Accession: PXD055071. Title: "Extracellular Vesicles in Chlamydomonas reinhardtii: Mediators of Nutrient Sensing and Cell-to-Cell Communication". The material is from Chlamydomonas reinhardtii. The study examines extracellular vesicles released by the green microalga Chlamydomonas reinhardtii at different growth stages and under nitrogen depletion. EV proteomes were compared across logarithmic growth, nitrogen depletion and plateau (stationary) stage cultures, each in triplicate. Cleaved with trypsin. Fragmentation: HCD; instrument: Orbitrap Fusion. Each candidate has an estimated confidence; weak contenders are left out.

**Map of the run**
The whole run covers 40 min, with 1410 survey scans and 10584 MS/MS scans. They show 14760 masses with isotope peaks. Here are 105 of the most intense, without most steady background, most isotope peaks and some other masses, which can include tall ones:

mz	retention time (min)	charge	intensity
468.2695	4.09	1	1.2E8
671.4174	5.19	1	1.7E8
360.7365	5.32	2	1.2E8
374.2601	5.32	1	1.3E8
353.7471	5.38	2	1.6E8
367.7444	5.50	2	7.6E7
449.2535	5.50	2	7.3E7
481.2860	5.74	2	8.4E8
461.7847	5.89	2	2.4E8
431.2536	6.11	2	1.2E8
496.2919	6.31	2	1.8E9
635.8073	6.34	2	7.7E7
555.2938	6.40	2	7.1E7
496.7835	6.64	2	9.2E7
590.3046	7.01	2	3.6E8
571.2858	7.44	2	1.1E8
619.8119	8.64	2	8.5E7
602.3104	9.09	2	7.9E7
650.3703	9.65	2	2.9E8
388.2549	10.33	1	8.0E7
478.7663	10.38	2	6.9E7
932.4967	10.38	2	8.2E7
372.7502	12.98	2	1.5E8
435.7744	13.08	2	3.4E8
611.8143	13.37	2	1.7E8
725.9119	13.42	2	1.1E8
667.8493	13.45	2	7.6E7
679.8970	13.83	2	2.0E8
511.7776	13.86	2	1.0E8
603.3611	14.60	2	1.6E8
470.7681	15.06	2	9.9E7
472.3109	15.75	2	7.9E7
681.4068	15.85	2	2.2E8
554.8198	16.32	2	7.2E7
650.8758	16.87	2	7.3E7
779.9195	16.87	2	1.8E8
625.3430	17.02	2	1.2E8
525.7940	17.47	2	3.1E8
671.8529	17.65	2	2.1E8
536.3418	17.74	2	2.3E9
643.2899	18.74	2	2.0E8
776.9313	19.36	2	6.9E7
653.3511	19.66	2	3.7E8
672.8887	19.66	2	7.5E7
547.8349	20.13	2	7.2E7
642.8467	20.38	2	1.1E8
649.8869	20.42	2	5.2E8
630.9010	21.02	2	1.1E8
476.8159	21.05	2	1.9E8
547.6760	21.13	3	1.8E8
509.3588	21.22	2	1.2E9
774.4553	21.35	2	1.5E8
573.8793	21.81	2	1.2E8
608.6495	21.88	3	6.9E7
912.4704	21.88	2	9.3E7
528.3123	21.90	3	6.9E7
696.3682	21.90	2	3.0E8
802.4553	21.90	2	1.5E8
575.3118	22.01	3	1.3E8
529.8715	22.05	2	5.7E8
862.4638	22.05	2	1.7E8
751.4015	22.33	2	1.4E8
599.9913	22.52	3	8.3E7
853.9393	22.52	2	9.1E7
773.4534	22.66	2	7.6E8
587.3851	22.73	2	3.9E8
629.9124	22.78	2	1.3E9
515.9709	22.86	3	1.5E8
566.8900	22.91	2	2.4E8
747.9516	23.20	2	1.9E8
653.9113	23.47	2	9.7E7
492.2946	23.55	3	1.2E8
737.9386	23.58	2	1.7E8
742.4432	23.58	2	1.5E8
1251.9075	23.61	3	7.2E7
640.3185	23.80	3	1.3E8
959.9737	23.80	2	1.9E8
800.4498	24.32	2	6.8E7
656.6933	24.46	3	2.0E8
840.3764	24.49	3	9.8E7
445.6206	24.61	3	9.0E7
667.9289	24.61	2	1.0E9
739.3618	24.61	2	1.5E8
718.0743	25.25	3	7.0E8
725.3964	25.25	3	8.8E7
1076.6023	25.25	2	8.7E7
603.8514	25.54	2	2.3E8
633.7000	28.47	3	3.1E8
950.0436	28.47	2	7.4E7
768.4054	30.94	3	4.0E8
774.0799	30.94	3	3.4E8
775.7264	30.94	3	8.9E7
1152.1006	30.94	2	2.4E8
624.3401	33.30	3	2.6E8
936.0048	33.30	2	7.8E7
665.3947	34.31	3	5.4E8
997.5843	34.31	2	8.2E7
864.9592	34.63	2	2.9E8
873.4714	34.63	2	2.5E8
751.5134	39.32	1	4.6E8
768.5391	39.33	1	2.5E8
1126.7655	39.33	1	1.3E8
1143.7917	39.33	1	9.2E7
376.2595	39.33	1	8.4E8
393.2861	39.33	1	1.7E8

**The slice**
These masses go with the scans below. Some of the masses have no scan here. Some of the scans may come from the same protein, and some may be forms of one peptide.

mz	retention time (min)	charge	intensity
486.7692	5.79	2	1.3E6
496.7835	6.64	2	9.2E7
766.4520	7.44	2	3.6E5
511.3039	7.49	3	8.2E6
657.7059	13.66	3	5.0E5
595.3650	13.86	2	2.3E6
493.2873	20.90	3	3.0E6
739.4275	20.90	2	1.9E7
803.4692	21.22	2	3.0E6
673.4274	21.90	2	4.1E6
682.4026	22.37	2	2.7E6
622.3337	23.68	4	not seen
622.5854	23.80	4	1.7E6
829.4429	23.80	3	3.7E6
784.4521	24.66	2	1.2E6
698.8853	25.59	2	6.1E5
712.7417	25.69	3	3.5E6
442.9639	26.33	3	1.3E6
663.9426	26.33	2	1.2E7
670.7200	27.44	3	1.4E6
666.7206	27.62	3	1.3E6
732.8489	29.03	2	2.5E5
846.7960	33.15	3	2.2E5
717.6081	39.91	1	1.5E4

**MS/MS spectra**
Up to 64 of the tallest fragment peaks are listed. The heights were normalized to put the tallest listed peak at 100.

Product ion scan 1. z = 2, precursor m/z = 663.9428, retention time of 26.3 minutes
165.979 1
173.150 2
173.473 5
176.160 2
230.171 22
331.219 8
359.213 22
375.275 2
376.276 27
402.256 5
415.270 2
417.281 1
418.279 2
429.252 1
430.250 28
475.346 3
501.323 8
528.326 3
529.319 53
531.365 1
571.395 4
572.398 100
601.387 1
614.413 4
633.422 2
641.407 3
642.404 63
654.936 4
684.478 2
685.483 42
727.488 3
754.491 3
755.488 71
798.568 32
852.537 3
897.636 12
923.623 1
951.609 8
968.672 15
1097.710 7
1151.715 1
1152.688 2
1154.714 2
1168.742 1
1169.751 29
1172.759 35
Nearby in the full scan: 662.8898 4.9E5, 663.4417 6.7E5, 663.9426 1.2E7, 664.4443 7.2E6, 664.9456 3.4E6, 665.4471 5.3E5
Match: (tmt)-EAVILPVK(tmt) (0.99)
From: Uncharacterized protein (CHLRE_02g079300v5, A8IAJ1)
Fragment assignments:
m/z 572.398: y3
m/z 755.488: b5
m/z 642.404: b4
m/z 529.319: b3
m/z 685.483: y4
m/z 798.568: y5
m/z 430.250: b2
m/z 376.276: y1
m/z 359.213: b1
m/z 230.171: intact tag
m/z 968.672: y7
m/z 897.636: y6
m/z 501.323: a3
m/z 951.609: b7
m/z 331.219: a1
m/z 402.256: a2
m/z 614.413: a4
m/z 654.936: prec-18^2
m/z 475.346: y2
m/z 727.488: a5
m/z 852.537: b6

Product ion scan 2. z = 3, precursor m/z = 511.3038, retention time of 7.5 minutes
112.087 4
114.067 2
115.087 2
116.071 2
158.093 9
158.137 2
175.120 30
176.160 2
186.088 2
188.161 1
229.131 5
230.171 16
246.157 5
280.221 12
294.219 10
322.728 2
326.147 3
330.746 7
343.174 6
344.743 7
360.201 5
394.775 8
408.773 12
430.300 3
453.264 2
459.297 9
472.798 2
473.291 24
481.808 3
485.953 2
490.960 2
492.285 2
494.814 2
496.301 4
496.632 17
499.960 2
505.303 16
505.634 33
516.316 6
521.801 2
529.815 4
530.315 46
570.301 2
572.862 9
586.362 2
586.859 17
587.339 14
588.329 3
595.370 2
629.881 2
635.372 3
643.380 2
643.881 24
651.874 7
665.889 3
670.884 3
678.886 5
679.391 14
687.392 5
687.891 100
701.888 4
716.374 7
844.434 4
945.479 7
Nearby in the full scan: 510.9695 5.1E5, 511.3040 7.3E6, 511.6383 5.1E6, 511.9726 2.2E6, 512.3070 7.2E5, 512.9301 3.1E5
Match: (tmt)-K(tmt)TQENINAR (0.99)
From: Ribosomal protein eL8/eL30/eS12/Gadd45 domain-containing protein (CHLRE_10g420750v5, A8ICT1)
Fragment assignments:
m/z 530.315: b5^2
m/z 505.634: prec-17^3
m/z 175.120: y1
m/z 643.881: b7^2
m/z 586.859: b6^2
m/z 230.171: intact tag
m/z 505.303: prec-18^3
m/z 408.773: b3^2
m/z 294.219: b1^2
m/z 158.093: y1-17
m/z 945.479: y8
m/z 344.743: b2^2
m/z 716.374: y6
m/z 343.174: y3-17
m/z 229.131: y2-17
m/z 246.157: y2
m/z 360.201: y3
m/z 112.087: immonium R-17
m/z 844.434: y7
m/z 670.884: b8-17^2
m/z 635.372: b7-17^2
m/z 521.801: b5-17^2
m/z 570.301: y5-17
m/z 186.088: int(NA)

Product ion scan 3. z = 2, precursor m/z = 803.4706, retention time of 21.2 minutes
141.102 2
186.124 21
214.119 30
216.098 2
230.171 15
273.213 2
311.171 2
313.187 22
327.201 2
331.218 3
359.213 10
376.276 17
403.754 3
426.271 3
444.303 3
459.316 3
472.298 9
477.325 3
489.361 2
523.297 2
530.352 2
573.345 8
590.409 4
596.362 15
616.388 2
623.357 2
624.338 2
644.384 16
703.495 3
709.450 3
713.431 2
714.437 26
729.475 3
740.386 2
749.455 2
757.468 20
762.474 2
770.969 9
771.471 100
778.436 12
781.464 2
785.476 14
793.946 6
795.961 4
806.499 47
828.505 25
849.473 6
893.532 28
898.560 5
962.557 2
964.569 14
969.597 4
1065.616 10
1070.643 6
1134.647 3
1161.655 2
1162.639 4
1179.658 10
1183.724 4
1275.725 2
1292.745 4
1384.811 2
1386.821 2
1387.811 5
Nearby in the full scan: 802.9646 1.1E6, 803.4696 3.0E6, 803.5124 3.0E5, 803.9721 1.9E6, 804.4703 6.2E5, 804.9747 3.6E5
Match: (tmt)-EITALAPSAM(ox)K(tmt) (0.99)
From: Actin (P53498)
Fragment assignments:
m/z 771.471: prec-64^2
m/z 714.437: y5-64
m/z 828.505: b6
m/z 757.468: b5
m/z 376.276: y1
m/z 644.384: b4
m/z 230.171: intact tag
m/z 785.476: y6-64
m/z 778.436: y5
m/z 359.213: b1
m/z 1065.616: b9-18
m/z 472.298: b2
m/z 573.345: b3
m/z 1070.643: y9-64
m/z 849.473: y6
m/z 898.560: y7-64
m/z 1183.724: y10-64
m/z 969.597: y8-64
m/z 444.303: a2
m/z 331.218: a1
m/z 1134.647: y9
m/z 729.475: a5
m/z 459.316: y2-64
m/z 962.557: y7
m/z 530.352: y3-64
m/z 616.388: a4

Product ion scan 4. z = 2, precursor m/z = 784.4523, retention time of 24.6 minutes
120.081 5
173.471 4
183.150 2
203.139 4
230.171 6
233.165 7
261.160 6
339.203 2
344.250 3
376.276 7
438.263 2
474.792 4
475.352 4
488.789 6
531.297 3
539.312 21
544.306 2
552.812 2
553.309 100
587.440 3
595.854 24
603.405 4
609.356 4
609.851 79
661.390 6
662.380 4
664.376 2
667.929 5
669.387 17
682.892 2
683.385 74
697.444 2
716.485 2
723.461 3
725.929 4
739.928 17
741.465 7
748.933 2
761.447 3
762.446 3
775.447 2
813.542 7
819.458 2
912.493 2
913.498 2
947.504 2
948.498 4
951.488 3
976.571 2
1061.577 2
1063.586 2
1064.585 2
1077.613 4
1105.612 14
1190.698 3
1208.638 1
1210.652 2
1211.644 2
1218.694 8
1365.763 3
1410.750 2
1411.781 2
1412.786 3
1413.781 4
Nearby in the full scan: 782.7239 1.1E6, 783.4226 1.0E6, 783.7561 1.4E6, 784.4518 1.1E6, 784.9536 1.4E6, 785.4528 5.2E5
Match: (tmt)-K(tmt)QC(cam)TEIFLA (0.80)
From: Phosphomannomutase (CHLRE_14g626900v5, A0A2K3CYC9), if the peptide is right
Fragment assignments:
m/z 553.309: b5^2
m/z 609.851: b6^2
m/z 683.385: b7^2
m/z 739.928: b8^2
m/z 1105.612: b5
m/z 1218.694: b6
m/z 233.165: int(IF-28)
m/z 261.160: int(IF)
m/z 230.171: intact tag
m/z 488.789: b4^2
m/z 120.081: immonium F
m/z 203.139: y2
m/z 1077.613: a5
m/z 1365.763: b7
m/z 1190.698: a6
m/z 775.447: prec-18^2
m/z 544.306: b5-18^2
m/z 976.571: b4

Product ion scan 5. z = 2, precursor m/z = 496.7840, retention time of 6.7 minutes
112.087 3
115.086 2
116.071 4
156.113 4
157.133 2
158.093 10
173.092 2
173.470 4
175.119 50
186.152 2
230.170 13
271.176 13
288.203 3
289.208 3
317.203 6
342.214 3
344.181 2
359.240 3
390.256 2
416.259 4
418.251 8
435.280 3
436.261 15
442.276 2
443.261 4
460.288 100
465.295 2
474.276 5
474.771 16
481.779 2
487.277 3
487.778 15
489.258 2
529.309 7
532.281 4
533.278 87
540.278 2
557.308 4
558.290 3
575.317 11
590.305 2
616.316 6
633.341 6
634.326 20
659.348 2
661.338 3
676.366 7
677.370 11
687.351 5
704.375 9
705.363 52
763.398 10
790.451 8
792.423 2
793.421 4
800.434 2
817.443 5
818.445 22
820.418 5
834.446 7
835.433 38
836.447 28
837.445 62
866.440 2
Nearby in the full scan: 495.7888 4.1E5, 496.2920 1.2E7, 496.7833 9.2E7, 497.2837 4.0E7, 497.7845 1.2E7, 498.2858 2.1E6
Match: (tmt)-STESAIR (0.98)
From: Nucleoporin p58/p45 (CHLRE_16g685217v5, A0A2K3CU41)
Fragment assignments:
m/z 705.363: b5
m/z 175.119: y1
m/z 818.445: b6
m/z 634.326: b4
m/z 487.778: prec-18^2
m/z 230.170: intact tag
m/z 271.176: y2-17
m/z 677.370: a5
m/z 575.317: y5
m/z 158.093: y1-17
m/z 790.451: a6
m/z 418.251: b2
m/z 676.366: y6
m/z 616.316: b4-18
m/z 317.203: b1
m/z 687.351: b5-18
m/z 557.308: y5-18
m/z 289.208: a1
m/z 288.203: y2
m/z 558.290: y5-17
m/z 342.214: y3-17
m/z 112.087: immonium R-17
m/z 359.240: y3
m/z 390.256: a2
m/z 800.434: b6-18

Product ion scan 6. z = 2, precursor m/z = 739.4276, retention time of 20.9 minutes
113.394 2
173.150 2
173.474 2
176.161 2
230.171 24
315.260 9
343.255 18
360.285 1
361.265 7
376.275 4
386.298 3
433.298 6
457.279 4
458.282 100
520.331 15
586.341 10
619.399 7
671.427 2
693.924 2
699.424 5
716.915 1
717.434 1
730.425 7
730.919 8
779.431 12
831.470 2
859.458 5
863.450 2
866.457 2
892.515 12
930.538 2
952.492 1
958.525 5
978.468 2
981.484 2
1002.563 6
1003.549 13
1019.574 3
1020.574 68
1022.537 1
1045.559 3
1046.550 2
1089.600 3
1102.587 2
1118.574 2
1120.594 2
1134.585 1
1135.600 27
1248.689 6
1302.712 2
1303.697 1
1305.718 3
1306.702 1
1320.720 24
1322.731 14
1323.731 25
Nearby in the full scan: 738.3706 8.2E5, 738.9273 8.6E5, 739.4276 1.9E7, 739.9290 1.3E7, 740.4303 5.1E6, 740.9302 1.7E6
Match: (tmt)-LN(deam)QLC(cam)VSGK(tmt) (0.99)
From: Pherophorin-C3 protein (CHLRE_06g278162v5, Q3HTK4)
Fragment assignments:
m/z 458.282: b2
m/z 1020.574: y7
m/z 1135.600: y8
m/z 230.171: intact tag
m/z 343.255: b1
m/z 520.331: y3
m/z 1003.549: y7-17
m/z 779.431: y5
m/z 892.515: y6
m/z 586.341: b3
m/z 315.260: a1
m/z 730.919: prec-17^2
m/z 619.399: y4
m/z 730.425: prec-18^2
m/z 433.298: y2
m/z 1002.563: y7-18
m/z 859.458: b5
m/z 958.525: b6
m/z 699.424: b4
m/z 376.275: y1
m/z 1045.559: b7
m/z 671.427: a4
m/z 1118.574: y8-17
m/z 1102.587: b8

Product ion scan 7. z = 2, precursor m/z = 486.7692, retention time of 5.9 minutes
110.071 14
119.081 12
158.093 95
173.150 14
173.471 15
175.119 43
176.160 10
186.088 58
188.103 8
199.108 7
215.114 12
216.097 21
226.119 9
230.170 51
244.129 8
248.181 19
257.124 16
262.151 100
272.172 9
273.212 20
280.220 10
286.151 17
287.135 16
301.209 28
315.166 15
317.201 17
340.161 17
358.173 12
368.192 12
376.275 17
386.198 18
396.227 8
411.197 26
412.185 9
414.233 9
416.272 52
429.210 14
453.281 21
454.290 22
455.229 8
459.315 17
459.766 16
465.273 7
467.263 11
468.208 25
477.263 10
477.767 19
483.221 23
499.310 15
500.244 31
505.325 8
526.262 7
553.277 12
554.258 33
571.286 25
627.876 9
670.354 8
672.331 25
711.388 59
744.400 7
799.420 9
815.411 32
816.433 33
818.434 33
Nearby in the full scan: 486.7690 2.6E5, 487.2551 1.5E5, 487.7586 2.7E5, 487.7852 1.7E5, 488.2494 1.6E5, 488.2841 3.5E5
Match: (tmt)-APTPDSR (0.35)
From: Uncharacterized protein (CHLRE_17g707100v5, A0A2K3CPB5), if the peptide is right
Fragment assignments:
m/z 262.151: y2
m/z 158.093: y1-17
m/z 711.388: b5
m/z 230.170: intact tag
m/z 175.119: y1
m/z 301.209: b1
m/z 672.331: y6
m/z 273.212: a1
m/z 477.767: prec-18^2
m/z 499.310: b3

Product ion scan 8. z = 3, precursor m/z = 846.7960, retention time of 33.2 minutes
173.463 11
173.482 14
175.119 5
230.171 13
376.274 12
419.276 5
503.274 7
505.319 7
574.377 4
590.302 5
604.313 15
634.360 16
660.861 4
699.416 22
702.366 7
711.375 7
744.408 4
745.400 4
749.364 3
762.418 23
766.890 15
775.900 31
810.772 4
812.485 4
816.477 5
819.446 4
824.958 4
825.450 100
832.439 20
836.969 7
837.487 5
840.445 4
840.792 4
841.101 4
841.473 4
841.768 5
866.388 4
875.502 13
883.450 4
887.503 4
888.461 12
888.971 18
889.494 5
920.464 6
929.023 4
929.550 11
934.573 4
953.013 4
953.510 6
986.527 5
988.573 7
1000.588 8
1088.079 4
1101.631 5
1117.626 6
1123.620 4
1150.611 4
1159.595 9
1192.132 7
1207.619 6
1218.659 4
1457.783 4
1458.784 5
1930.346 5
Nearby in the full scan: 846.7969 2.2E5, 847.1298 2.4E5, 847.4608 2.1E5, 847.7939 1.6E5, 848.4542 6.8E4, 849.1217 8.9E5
Match: (tmt)-RLSESEFELTELLQEEK(tmt) (0.99)
From: ADP-ribosylation factor-like protein 3 (ARL3, A8ISN6)
Fragment assignments:
m/z 775.900: b11^2
m/z 762.418: y4
m/z 832.439: b12^2
m/z 888.971: b13^2
m/z 634.360: y3
m/z 766.890: b11-18^2
m/z 604.313: b8^2
m/z 875.502: y5
m/z 230.171: intact tag
m/z 376.274: y1
m/z 702.366: b10-18^2
m/z 505.319: y2
m/z 988.573: y6
m/z 711.375: b10^2
m/z 953.510: b14^2 isotope
m/z 1207.619: b8
m/z 1117.626: y7
m/z 953.013: b14^2
m/z 1218.659: y8
m/z 660.861: b9^2
m/z 840.792: prec-18^3
m/z 744.408: y4-18
m/z 745.400: y4-17

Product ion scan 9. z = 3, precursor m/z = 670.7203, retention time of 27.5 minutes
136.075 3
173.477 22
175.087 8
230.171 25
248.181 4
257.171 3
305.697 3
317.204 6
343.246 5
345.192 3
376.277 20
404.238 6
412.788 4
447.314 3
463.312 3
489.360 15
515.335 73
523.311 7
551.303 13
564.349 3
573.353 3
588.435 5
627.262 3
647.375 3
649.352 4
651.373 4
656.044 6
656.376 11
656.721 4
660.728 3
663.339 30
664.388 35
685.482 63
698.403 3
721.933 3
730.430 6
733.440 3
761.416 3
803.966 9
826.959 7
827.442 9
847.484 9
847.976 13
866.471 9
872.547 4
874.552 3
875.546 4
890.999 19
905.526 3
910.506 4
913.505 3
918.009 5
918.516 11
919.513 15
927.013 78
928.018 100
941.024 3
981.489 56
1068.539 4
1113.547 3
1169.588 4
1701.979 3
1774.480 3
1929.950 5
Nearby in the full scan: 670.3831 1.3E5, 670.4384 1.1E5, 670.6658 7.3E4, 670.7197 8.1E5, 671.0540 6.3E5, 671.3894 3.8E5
Match: (tmt)-SSFLW(ox)DSTRPVLK(tmt) (0.90)
From: Pherophorin-C3 protein (CHLRE_06g278162v5, Q3HTK4)
Fragment assignments:
m/z 515.335: y7^2
m/z 685.482: y4
m/z 981.489: b6
m/z 664.388: b4
m/z 663.339: b9^2
m/z 230.171: intact tag
m/z 376.277: y1
m/z 489.360: y2
m/z 551.303: b3
m/z 803.966: y11^2
m/z 847.484: y12^2
m/z 866.471: b5
m/z 523.311: a3
m/z 404.238: b2
m/z 317.204: b1
m/z 730.430: y10^2
m/z 588.435: y3
m/z 343.246: y4^2
m/z 1068.539: b7
m/z 1169.588: b8
m/z 412.788: y5-17^2
m/z 345.192: int(STR)
m/z 463.312: y6-17^2

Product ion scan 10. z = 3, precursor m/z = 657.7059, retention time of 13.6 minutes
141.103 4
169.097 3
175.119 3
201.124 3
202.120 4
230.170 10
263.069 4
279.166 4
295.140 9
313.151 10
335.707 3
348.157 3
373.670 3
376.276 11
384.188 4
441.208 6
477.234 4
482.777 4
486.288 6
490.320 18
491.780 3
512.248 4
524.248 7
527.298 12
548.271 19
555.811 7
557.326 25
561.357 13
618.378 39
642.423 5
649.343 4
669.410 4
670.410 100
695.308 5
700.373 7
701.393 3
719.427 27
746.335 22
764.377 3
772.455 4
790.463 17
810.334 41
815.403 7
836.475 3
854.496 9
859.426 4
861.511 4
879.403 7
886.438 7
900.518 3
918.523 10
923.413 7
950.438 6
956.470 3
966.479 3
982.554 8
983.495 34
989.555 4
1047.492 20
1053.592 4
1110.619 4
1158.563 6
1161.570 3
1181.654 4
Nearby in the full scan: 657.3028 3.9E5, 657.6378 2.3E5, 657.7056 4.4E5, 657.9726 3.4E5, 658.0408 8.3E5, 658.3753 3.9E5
Match: (tmt)-QQALPSQAGAATGANK(tmt) (0.99)
From: Protein kinase domain-containing protein (CHLRE_03g176400v5, A0A2K3DXF0)
Fragment assignments:
m/z 670.410: b4
m/z 618.378: y4
m/z 719.427: y5
m/z 557.326: b3
m/z 490.320: y2
m/z 790.463: y6
m/z 561.357: y3
m/z 376.276: y1
m/z 313.151: int(PSQ)
m/z 230.170: intact tag
m/z 918.523: y8
m/z 295.140: int(PSQ-18)
m/z 854.496: b6
m/z 982.554: b7
m/z 441.208: int(PSQAG)
m/z 486.288: b2
m/z 1053.592: b8
m/z 512.248: int(PSQAGA)
m/z 989.555: y9
m/z 384.188: int(PSQA)
m/z 1181.654: b10
m/z 772.455: y6-18
m/z 1110.619: b9
m/z 900.518: y8-18

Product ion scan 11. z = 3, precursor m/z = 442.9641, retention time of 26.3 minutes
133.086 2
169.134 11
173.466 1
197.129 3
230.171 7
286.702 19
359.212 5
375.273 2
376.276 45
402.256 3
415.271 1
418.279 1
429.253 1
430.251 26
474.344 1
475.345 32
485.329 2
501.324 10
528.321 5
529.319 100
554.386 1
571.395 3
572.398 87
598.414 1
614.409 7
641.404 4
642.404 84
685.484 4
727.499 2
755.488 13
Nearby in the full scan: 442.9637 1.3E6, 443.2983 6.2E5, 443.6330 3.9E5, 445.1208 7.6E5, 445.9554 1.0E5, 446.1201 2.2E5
The same neutral mass as scan 1, at another charge and at about the same time. Shared peaks include that scan's b2, b3, b4, b5, y1, y2, y3 and y4.
Match: (tmt)-EAVILPVK(tmt) (0.99)
From: Uncharacterized protein (CHLRE_02g079300v5, A8IAJ1)
Fragment assignments:
m/z 529.319: b3
m/z 572.398: y3
m/z 642.404: b4
m/z 376.276: y1
m/z 475.345: y2
m/z 430.251: b2
m/z 286.702: y3^2
m/z 755.488: b5
m/z 169.134: int(PV-28)
m/z 501.324: a3
m/z 230.171: intact tag
m/z 614.409: a4
m/z 359.212: b1
m/z 685.484: y4
m/z 402.256: a2
m/z 197.129: int(PV)
m/z 554.386: y3-18

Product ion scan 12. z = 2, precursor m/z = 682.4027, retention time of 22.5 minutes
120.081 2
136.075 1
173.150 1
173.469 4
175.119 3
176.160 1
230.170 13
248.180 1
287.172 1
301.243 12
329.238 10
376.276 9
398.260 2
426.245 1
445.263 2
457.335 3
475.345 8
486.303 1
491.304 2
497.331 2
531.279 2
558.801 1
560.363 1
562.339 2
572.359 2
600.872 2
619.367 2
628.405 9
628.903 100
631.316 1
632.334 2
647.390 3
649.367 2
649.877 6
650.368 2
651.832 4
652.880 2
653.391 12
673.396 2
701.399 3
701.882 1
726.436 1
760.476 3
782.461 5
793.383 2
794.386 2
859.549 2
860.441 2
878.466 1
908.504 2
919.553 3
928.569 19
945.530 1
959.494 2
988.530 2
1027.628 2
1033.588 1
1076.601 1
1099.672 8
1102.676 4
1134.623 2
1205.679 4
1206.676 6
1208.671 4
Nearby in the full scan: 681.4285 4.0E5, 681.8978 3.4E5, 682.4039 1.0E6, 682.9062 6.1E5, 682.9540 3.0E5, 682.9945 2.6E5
Match: (tmt)-TNPFLADK(tmt) (0.90)
From: C2 domain-containing protein (CHLRE_12g559450v5, A0A2K3D5L8)
Fragment assignments:
m/z 230.170: intact tag
m/z 376.276: y1
m/z 919.553: y6
m/z 673.396: prec-18^2
m/z 988.530: b7
m/z 120.081: immonium F
m/z 445.263: b2
m/z 491.304: y2
m/z 562.339: y3
m/z 1033.588: y7

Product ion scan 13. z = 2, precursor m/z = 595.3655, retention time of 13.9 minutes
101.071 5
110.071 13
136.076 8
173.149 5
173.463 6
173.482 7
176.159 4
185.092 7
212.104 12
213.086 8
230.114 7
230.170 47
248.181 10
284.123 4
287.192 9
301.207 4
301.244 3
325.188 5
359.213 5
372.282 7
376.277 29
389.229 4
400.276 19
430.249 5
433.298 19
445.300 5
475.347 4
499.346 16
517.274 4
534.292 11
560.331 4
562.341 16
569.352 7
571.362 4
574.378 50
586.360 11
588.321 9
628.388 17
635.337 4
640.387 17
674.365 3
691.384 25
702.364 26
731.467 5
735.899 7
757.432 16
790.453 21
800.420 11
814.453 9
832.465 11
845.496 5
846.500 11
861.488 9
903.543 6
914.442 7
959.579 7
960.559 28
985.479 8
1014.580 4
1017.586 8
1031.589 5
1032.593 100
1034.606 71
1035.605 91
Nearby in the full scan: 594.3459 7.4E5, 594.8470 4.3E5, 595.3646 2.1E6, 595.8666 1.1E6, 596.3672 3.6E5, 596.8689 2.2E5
Match: (tmt)-GLVEEGK(tmt) (0.99)
From: glutamine--tRNA ligase (CHLRE_14g614900v5, A0A2K3CXL9)
Fragment assignments:
m/z 230.170: intact tag
m/z 376.277: y1
m/z 691.384: y4
m/z 790.453: y5
m/z 433.298: y2
m/z 400.276: b2
m/z 628.388: b4
m/z 562.341: y3
m/z 757.432: b5
m/z 499.346: b3
m/z 586.360: prec-18^2
m/z 814.453: b6
m/z 287.192: b1
m/z 372.282: a2
m/z 903.543: y6

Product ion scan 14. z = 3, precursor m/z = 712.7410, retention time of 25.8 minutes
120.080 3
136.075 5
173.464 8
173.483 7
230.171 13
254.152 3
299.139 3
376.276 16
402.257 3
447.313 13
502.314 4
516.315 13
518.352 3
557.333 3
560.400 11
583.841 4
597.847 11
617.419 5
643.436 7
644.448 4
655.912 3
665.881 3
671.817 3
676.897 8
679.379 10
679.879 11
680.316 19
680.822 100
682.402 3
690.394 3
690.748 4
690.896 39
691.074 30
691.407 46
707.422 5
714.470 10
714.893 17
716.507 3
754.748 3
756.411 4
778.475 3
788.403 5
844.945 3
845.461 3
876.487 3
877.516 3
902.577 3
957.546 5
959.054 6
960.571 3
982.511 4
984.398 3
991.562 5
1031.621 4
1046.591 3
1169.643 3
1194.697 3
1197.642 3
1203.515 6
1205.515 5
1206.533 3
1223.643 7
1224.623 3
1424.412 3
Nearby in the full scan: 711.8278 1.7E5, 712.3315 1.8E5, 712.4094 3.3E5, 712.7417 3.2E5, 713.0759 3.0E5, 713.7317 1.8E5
Match: (tmt)-K(tmt)SEVEYYAM(ox)LAK(tmt) with an M+1 precursor (0.99)
From: Ribosomal protein eL8/eL30/eS12/Gadd45 domain-containing protein (CHLRE_10g420750v5, A8ICT1)
Fragment assignments:
m/z 691.407: prec-64^3 isotope
m/z 691.074: prec-64^3
m/z 714.893: b8^2
m/z 376.276: y1
m/z 516.315: b5^2
m/z 447.313: y2
m/z 230.171: intact tag
m/z 679.879: b7^2 isotope
m/z 597.847: b6^2
m/z 560.400: y3
m/z 679.379: b7^2
m/z 643.436: y4-64
m/z 707.422: y4
m/z 788.403: b9^2
m/z 136.075: immonium Y
m/z 1031.621: b5
m/z 778.475: y5
m/z 1194.697: b6
m/z 1169.643: y8-64
m/z 402.257: b3^2
m/z 902.577: b4
m/z 844.945: b10^2

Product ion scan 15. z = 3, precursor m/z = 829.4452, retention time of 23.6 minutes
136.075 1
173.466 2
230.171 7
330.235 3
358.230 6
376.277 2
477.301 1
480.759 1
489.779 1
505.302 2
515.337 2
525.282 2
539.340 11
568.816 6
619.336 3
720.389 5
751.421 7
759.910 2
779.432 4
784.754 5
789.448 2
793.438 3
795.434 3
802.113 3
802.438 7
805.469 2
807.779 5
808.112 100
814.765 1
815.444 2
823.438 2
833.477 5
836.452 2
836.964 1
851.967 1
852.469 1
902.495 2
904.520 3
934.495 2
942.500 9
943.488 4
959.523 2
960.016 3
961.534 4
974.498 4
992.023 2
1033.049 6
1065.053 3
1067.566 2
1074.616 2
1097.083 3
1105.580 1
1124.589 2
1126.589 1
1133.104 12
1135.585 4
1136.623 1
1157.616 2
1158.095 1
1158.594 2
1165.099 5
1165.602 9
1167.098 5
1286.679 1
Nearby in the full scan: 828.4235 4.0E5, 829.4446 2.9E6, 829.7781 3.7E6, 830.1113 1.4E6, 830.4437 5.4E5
Match: (tmt)-QFNTIAGLM(ox)EGTARPDYK(tmt) (0.99)
From: H(+)-exporting diphosphatase (CHLRE_09g394436v5, A8J0B0)
Fragment assignments:
m/z 808.112: prec-64^3
m/z 539.340: y2
m/z 751.421: y4
m/z 230.171: intact tag
m/z 568.816: y8^2
m/z 1033.049: y17-64^2
m/z 358.230: b1
m/z 720.389: b4
m/z 833.477: b5
m/z 974.498: b16^2
m/z 961.534: b7
m/z 904.520: b6
m/z 330.235: a1
m/z 1065.053: y17^2
m/z 619.336: b3
m/z 1074.616: b8
m/z 823.438: prec-18^3
m/z 376.277: y1
m/z 505.302: b2
m/z 902.495: y15-64^2
m/z 934.495: y15^2
m/z 477.301: a2
m/z 489.779: y6^2
m/z 1136.623: y8
m/z 136.075: immonium Y

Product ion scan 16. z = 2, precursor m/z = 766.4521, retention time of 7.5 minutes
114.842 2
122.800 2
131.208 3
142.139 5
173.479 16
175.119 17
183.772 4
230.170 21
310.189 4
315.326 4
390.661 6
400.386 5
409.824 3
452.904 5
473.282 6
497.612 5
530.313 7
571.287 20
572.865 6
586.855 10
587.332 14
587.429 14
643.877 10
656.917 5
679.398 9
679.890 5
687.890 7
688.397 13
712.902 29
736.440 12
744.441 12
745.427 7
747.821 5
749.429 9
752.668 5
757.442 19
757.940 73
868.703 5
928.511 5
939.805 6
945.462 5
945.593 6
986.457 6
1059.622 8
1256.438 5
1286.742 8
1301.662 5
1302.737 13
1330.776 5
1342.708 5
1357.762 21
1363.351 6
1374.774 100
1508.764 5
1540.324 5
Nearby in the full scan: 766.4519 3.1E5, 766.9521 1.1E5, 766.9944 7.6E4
The same neutral mass as scan 2, in a different charge state and at about the same time. Recurring here: that scan's b5^2, b6^2, b7^2, y1 and y8.
Match: (tmt)-K(tmt)TQENINAR (0.95)
From: Ribosomal protein eL8/eL30/eS12/Gadd45 domain-containing protein (CHLRE_10g420750v5, A8ICT1)
Fragment assignments:
m/z 757.940: prec-17^2
m/z 230.170: intact tag
m/z 1357.762: b8
m/z 757.442: prec-18^2
m/z 175.119: y1
m/z 587.429: b1
m/z 587.332: y5
m/z 643.877: b7^2
m/z 586.855: b6^2
m/z 679.398: b8^2
m/z 1286.742: b7
m/z 1059.622: b5
m/z 530.313: b5^2
m/z 473.282: y4
m/z 945.593: b4
m/z 945.462: y8

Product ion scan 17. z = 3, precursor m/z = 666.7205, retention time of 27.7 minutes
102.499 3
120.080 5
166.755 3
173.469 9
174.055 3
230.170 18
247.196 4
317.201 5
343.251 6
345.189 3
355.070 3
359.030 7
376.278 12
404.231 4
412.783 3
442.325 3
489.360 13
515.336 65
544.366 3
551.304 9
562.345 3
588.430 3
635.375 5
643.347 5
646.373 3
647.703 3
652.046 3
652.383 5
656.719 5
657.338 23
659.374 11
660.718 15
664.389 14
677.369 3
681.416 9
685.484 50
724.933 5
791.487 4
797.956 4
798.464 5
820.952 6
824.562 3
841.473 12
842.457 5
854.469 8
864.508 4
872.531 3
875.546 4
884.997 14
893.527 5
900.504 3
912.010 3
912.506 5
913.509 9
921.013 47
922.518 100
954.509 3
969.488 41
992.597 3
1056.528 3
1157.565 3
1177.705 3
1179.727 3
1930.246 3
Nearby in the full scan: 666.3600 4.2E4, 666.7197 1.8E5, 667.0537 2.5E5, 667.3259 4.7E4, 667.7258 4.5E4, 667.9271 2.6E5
Relative to scan 9, the neutral mass is about 12.00 Da lighter. The peaks in common include scan 9's b2, b3, b4, y1, y2, y3, y4 and y7^2. Shifted by that mass, divided by the ion's charge: scan 9's b5 to 854.469, b6 to 969.488, b7 to 1056.528, b8 to 1157.565, b9^2 to 657.338.
Match: (tmt)-SSFLW(kyn)DSTRPVLK(tmt) (0.90)
From: Pherophorin-C3 protein (CHLRE_06g278162v5, Q3HTK4)
Fragment assignments:
m/z 515.336: y7^2
m/z 685.484: y4
m/z 969.488: b6
m/z 657.338: b9^2
m/z 230.170: intact tag
m/z 660.718: prec-18^3
m/z 664.389: b4
m/z 489.360: y2
m/z 376.278: y1
m/z 841.473: y12^2
m/z 659.374: y9-17^2
m/z 551.304: b3
m/z 854.469: b5
m/z 798.464: y11^2 isotope
m/z 120.080: immonium F
m/z 317.201: b1
m/z 404.231: b2
m/z 797.956: y11^2
m/z 412.783: y5-17^2
m/z 824.562: y5-17
m/z 588.430: y3
m/z 646.373: b4-18
m/z 1056.528: b7
m/z 345.189: int(STR)
m/z 1157.565: b8

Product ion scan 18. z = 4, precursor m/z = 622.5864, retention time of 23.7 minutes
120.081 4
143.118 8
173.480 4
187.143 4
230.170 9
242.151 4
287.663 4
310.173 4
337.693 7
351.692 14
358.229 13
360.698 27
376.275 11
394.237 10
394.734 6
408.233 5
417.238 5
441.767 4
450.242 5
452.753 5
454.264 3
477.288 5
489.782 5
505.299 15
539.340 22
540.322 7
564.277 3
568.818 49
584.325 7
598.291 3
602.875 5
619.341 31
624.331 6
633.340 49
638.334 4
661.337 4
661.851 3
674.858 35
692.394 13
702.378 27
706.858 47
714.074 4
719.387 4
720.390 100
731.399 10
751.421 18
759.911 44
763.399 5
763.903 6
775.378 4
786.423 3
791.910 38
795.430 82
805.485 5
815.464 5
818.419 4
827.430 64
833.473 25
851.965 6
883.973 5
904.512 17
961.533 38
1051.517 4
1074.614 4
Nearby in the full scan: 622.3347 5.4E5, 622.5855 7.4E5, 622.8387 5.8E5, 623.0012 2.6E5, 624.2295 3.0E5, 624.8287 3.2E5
Match: (tmt)-QFNTIAGLM(ox)EGTARPDYK(tmt) with an M+1 precursor (0.99)
From: H(+)-exporting diphosphatase (CHLRE_09g394436v5, A8J0B0)
Fragment assignments:
m/z 720.390: b4
m/z 795.430: y13-64^2
m/z 827.430: y13^2
m/z 633.340: y9^2
m/z 568.818: y8^2
m/z 706.858: y10^2
m/z 759.911: y12-64^2
m/z 791.910: y12^2
m/z 961.533: b7
m/z 674.858: y10-64^2
m/z 619.341: b3
m/z 702.378: b4-18
m/z 833.473: b5
m/z 539.340: y2
m/z 751.421: y4
m/z 904.512: b6
m/z 505.299: b2
m/z 358.229: b1
m/z 692.394: a4
m/z 376.275: y1
m/z 731.399: y11-64^2
m/z 230.170: intact tag
m/z 624.331: y9-18^2
m/z 763.903: y11^2 isotope
m/z 489.782: y6^2
m/z 763.399: y11^2
m/z 883.973: y14^2
m/z 815.464: b5-18
m/z 120.081: immonium F
m/z 818.419: y13-18^2
m/z 1074.614: b8
m/z 242.151: int(IAG)
m/z 454.264: y5^2

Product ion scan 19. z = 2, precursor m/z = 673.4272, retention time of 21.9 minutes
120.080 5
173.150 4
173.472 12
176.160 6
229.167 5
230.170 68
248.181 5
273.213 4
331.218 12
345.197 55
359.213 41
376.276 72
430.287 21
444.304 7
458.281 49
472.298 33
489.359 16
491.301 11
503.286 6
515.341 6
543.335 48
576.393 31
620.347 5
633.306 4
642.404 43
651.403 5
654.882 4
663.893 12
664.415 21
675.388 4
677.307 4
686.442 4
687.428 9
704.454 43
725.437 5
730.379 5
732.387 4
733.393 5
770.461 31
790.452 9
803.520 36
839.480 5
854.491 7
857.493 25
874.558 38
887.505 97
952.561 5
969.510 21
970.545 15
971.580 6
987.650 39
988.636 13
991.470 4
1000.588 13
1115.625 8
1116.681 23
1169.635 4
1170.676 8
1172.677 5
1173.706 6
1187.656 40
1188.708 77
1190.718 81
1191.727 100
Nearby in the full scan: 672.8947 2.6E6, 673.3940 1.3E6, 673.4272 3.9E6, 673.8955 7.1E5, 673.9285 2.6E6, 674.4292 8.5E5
Match: (tmt)-ELAVQSLK(tmt) (0.99)
From: Phosphomannomutase (CHLRE_14g626900v5, A0A2K3CYC9)
Fragment assignments:
m/z 376.276: y1
m/z 230.170: intact tag
m/z 543.335: b3
m/z 704.454: y4
m/z 642.404: b4
m/z 359.213: b1
m/z 987.650: y7
m/z 874.558: y6
m/z 803.520: y5
m/z 472.298: b2
m/z 770.461: b5
m/z 576.393: y3
m/z 857.493: b6
m/z 489.359: y2
m/z 331.218: a1
m/z 687.428: y4-17
m/z 444.304: a2
m/z 515.341: a3
m/z 952.561: b7-18
m/z 839.480: b6-18
m/z 686.442: y4-18
Probably co-isolated: (tmt)-DIPGLEDK(tmt) (2+), giving b2 458.281, y2 491.301, y3 620.347, b5 725.437, y5 790.452, y6 887.505, b7 969.510, y7 1000.588

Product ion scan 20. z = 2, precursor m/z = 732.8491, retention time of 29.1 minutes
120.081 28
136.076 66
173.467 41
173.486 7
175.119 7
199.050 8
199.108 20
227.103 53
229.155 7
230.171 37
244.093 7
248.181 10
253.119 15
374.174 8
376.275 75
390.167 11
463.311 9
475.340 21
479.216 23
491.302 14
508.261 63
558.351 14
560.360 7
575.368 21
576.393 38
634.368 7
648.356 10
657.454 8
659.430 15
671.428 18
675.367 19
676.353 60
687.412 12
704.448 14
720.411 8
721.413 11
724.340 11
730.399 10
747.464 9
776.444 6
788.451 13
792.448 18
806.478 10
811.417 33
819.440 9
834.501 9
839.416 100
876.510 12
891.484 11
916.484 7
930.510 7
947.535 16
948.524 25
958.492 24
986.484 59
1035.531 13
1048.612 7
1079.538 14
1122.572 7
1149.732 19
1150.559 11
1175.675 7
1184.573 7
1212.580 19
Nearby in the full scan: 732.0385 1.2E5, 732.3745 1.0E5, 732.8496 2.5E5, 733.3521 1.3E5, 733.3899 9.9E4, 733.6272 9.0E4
Match: (tmt)-YDPAYFPEYA (0.98)
From: Uncharacterized protein (CHLRE_11g467640v5, A8JA22)
Fragment assignments:
m/z 839.416: b5
m/z 136.076: immonium Y
m/z 508.261: b2
m/z 676.353: b4
m/z 986.484: b6
m/z 230.171: intact tag
m/z 811.417: a5
m/z 120.081: immonium F
m/z 958.492: a6
m/z 479.216: y4
m/z 1212.580: b8
m/z 253.119: y2
m/z 390.167: int(PEY)
m/z 724.340: prec-17^2
m/z 648.356: a4
m/z 374.174: int(FPE)

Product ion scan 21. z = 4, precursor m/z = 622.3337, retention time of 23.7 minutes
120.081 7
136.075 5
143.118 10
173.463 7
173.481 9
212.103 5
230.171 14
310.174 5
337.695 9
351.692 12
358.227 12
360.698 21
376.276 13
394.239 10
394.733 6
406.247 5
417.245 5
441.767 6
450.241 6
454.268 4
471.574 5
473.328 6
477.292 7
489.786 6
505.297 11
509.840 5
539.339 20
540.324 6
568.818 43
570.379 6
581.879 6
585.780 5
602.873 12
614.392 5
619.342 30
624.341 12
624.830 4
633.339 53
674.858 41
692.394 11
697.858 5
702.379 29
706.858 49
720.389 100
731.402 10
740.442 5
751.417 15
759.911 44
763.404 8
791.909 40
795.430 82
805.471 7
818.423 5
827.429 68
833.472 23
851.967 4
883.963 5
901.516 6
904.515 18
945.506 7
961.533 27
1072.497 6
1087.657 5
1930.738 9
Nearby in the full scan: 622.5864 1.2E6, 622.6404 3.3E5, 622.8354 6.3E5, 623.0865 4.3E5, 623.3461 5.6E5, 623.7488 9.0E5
Same neutral mass as scan 15, at another charge and at about the same time. Recurring here: that scan's b5, b6, b7, y1, y2, y4, y6^2 and y8^2.
Match: (tmt)-QFNTIAGLM(ox)EGTARPDYK(tmt) (0.99)
From: H(+)-exporting diphosphatase (CHLRE_09g394436v5, A8J0B0)
Fragment assignments:
m/z 720.389: b4
m/z 795.430: y13-64^2
m/z 827.429: y13^2
m/z 633.339: y9^2
m/z 706.858: y10^2
m/z 759.911: y12-64^2
m/z 568.818: y8^2
m/z 674.858: y10-64^2
m/z 791.909: y12^2
m/z 619.342: b3
m/z 702.379: b4-18
m/z 961.533: b7
m/z 833.472: b5
m/z 539.339: y2
m/z 904.515: b6
m/z 751.417: y4
m/z 230.171: intact tag
m/z 376.276: y1
m/z 624.341: y9-18^2
m/z 358.227: b1
m/z 505.297: b2
m/z 692.394: a4
m/z 731.402: y11-64^2
m/z 763.404: y11^2
m/z 120.081: immonium F
m/z 489.786: y6^2
m/z 818.423: y13-18^2
m/z 136.075: immonium Y
m/z 471.574: y10^3
m/z 697.858: y10-18^2
m/z 883.963: y14^2
m/z 851.967: y14-64^2
m/z 624.830: y9-17^2
m/z 454.268: y5^2

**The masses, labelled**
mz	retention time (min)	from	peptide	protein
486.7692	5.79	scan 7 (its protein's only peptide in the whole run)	(tmt)-APTPDSR (only a guess)	Uncharacterized protein (A0A2K3CPB5), if the peptide is right (rests on one peptide)
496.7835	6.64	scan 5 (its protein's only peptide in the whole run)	(tmt)-STESAIR	Nucleoporin p58/p45 (A0A2K3CU41) (rests on one peptide)
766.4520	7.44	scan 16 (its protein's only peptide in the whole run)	(tmt)-K(tmt)TQENINAR	Ribosomal protein eL8/eL30/eS12/Gadd45 domain-containing protein (A8ICT1) (rests on one peptide)
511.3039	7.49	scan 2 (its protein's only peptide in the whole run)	(tmt)-K(tmt)TQENINAR	Ribosomal protein eL8/eL30/eS12/Gadd45 domain-containing protein (A8ICT1) (rests on one peptide)
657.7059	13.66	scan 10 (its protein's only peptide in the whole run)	(tmt)-QQALPSQAGAATGANK(tmt)	Protein kinase domain-containing protein (A0A2K3DXF0) (rests on one peptide)
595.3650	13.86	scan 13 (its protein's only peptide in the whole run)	(tmt)-GLVEEGK(tmt)	glutamine--tRNA ligase (A0A2K3CXL9) (rests on one peptide)
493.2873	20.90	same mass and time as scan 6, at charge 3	(tmt)-LN(deam)QLC(cam)VSGK(tmt)	Pherophorin-C3 protein (Q3HTK4)
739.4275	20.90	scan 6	(tmt)-LN(deam)QLC(cam)VSGK(tmt)	Pherophorin-C3 protein (Q3HTK4)
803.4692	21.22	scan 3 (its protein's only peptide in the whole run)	(tmt)-EITALAPSAM(ox)K(tmt)	Actin (P53498) (rests on one peptide)
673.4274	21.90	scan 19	(tmt)-ELAVQSLK(tmt)	Phosphomannomutase (A0A2K3CYC9)
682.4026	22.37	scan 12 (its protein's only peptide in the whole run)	(tmt)-TNPFLADK(tmt)	C2 domain-containing protein (A0A2K3D5L8) (rests on one peptide)
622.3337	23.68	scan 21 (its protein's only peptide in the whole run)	(tmt)-QFNTIAGLM(ox)EGTARPDYK(tmt)	H(+)-exporting diphosphatase (A8J0B0) (rests on one peptide)
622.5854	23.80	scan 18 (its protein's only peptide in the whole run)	(tmt)-QFNTIAGLM(ox)EGTARPDYK(tmt) with an M+1 precursor	H(+)-exporting diphosphatase (A8J0B0) (rests on one peptide)
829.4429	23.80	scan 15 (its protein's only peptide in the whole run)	(tmt)-QFNTIAGLM(ox)EGTARPDYK(tmt)	H(+)-exporting diphosphatase (A8J0B0) (rests on one peptide)
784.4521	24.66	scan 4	(tmt)-K(tmt)QC(cam)TEIFLA (uncertain)	Phosphomannomutase (A0A2K3CYC9), if the peptide is right
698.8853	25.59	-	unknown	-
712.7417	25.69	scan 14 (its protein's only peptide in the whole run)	(tmt)-K(tmt)SEVEYYAM(ox)LAK(tmt) with an M+1 precursor	Ribosomal protein eL8/eL30/eS12/Gadd45 domain-containing protein (A8ICT1) (rests on one peptide)
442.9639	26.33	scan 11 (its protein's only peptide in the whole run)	(tmt)-EAVILPVK(tmt)	Uncharacterized protein (A8IAJ1) (rests on one peptide)
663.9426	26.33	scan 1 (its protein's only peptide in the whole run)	(tmt)-EAVILPVK(tmt)	Uncharacterized protein (A8IAJ1) (rests on one peptide)
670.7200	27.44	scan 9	(tmt)-SSFLW(ox)DSTRPVLK(tmt)	Pherophorin-C3 protein (Q3HTK4)
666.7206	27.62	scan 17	(tmt)-SSFLW(kyn)DSTRPVLK(tmt)	Pherophorin-C3 protein (Q3HTK4)
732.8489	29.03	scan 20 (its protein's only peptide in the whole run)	(tmt)-YDPAYFPEYA	Uncharacterized protein (A8JA22) (rests on one peptide)
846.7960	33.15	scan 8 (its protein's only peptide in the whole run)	(tmt)-RLSESEFELTELLQEEK(tmt)	ARL3 (rests on one peptide)
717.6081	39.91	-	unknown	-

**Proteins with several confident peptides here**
- Scans 2, 14 and 16: 2 peptides of Ribosomal protein eL8/eL30/eS12/Gadd45 domain-containing protein (CHLRE_10g420750v5, A8ICT1). These scans cover residues 10-18 and 58-69 of its 110 residues.
- Scans 6, 9 and 17: 2 peptides of Pherophorin-C3 protein (CHLRE_06g278162v5, Q3HTK4). These scans cover residues 370-382 and 411-419 of its 443 residues.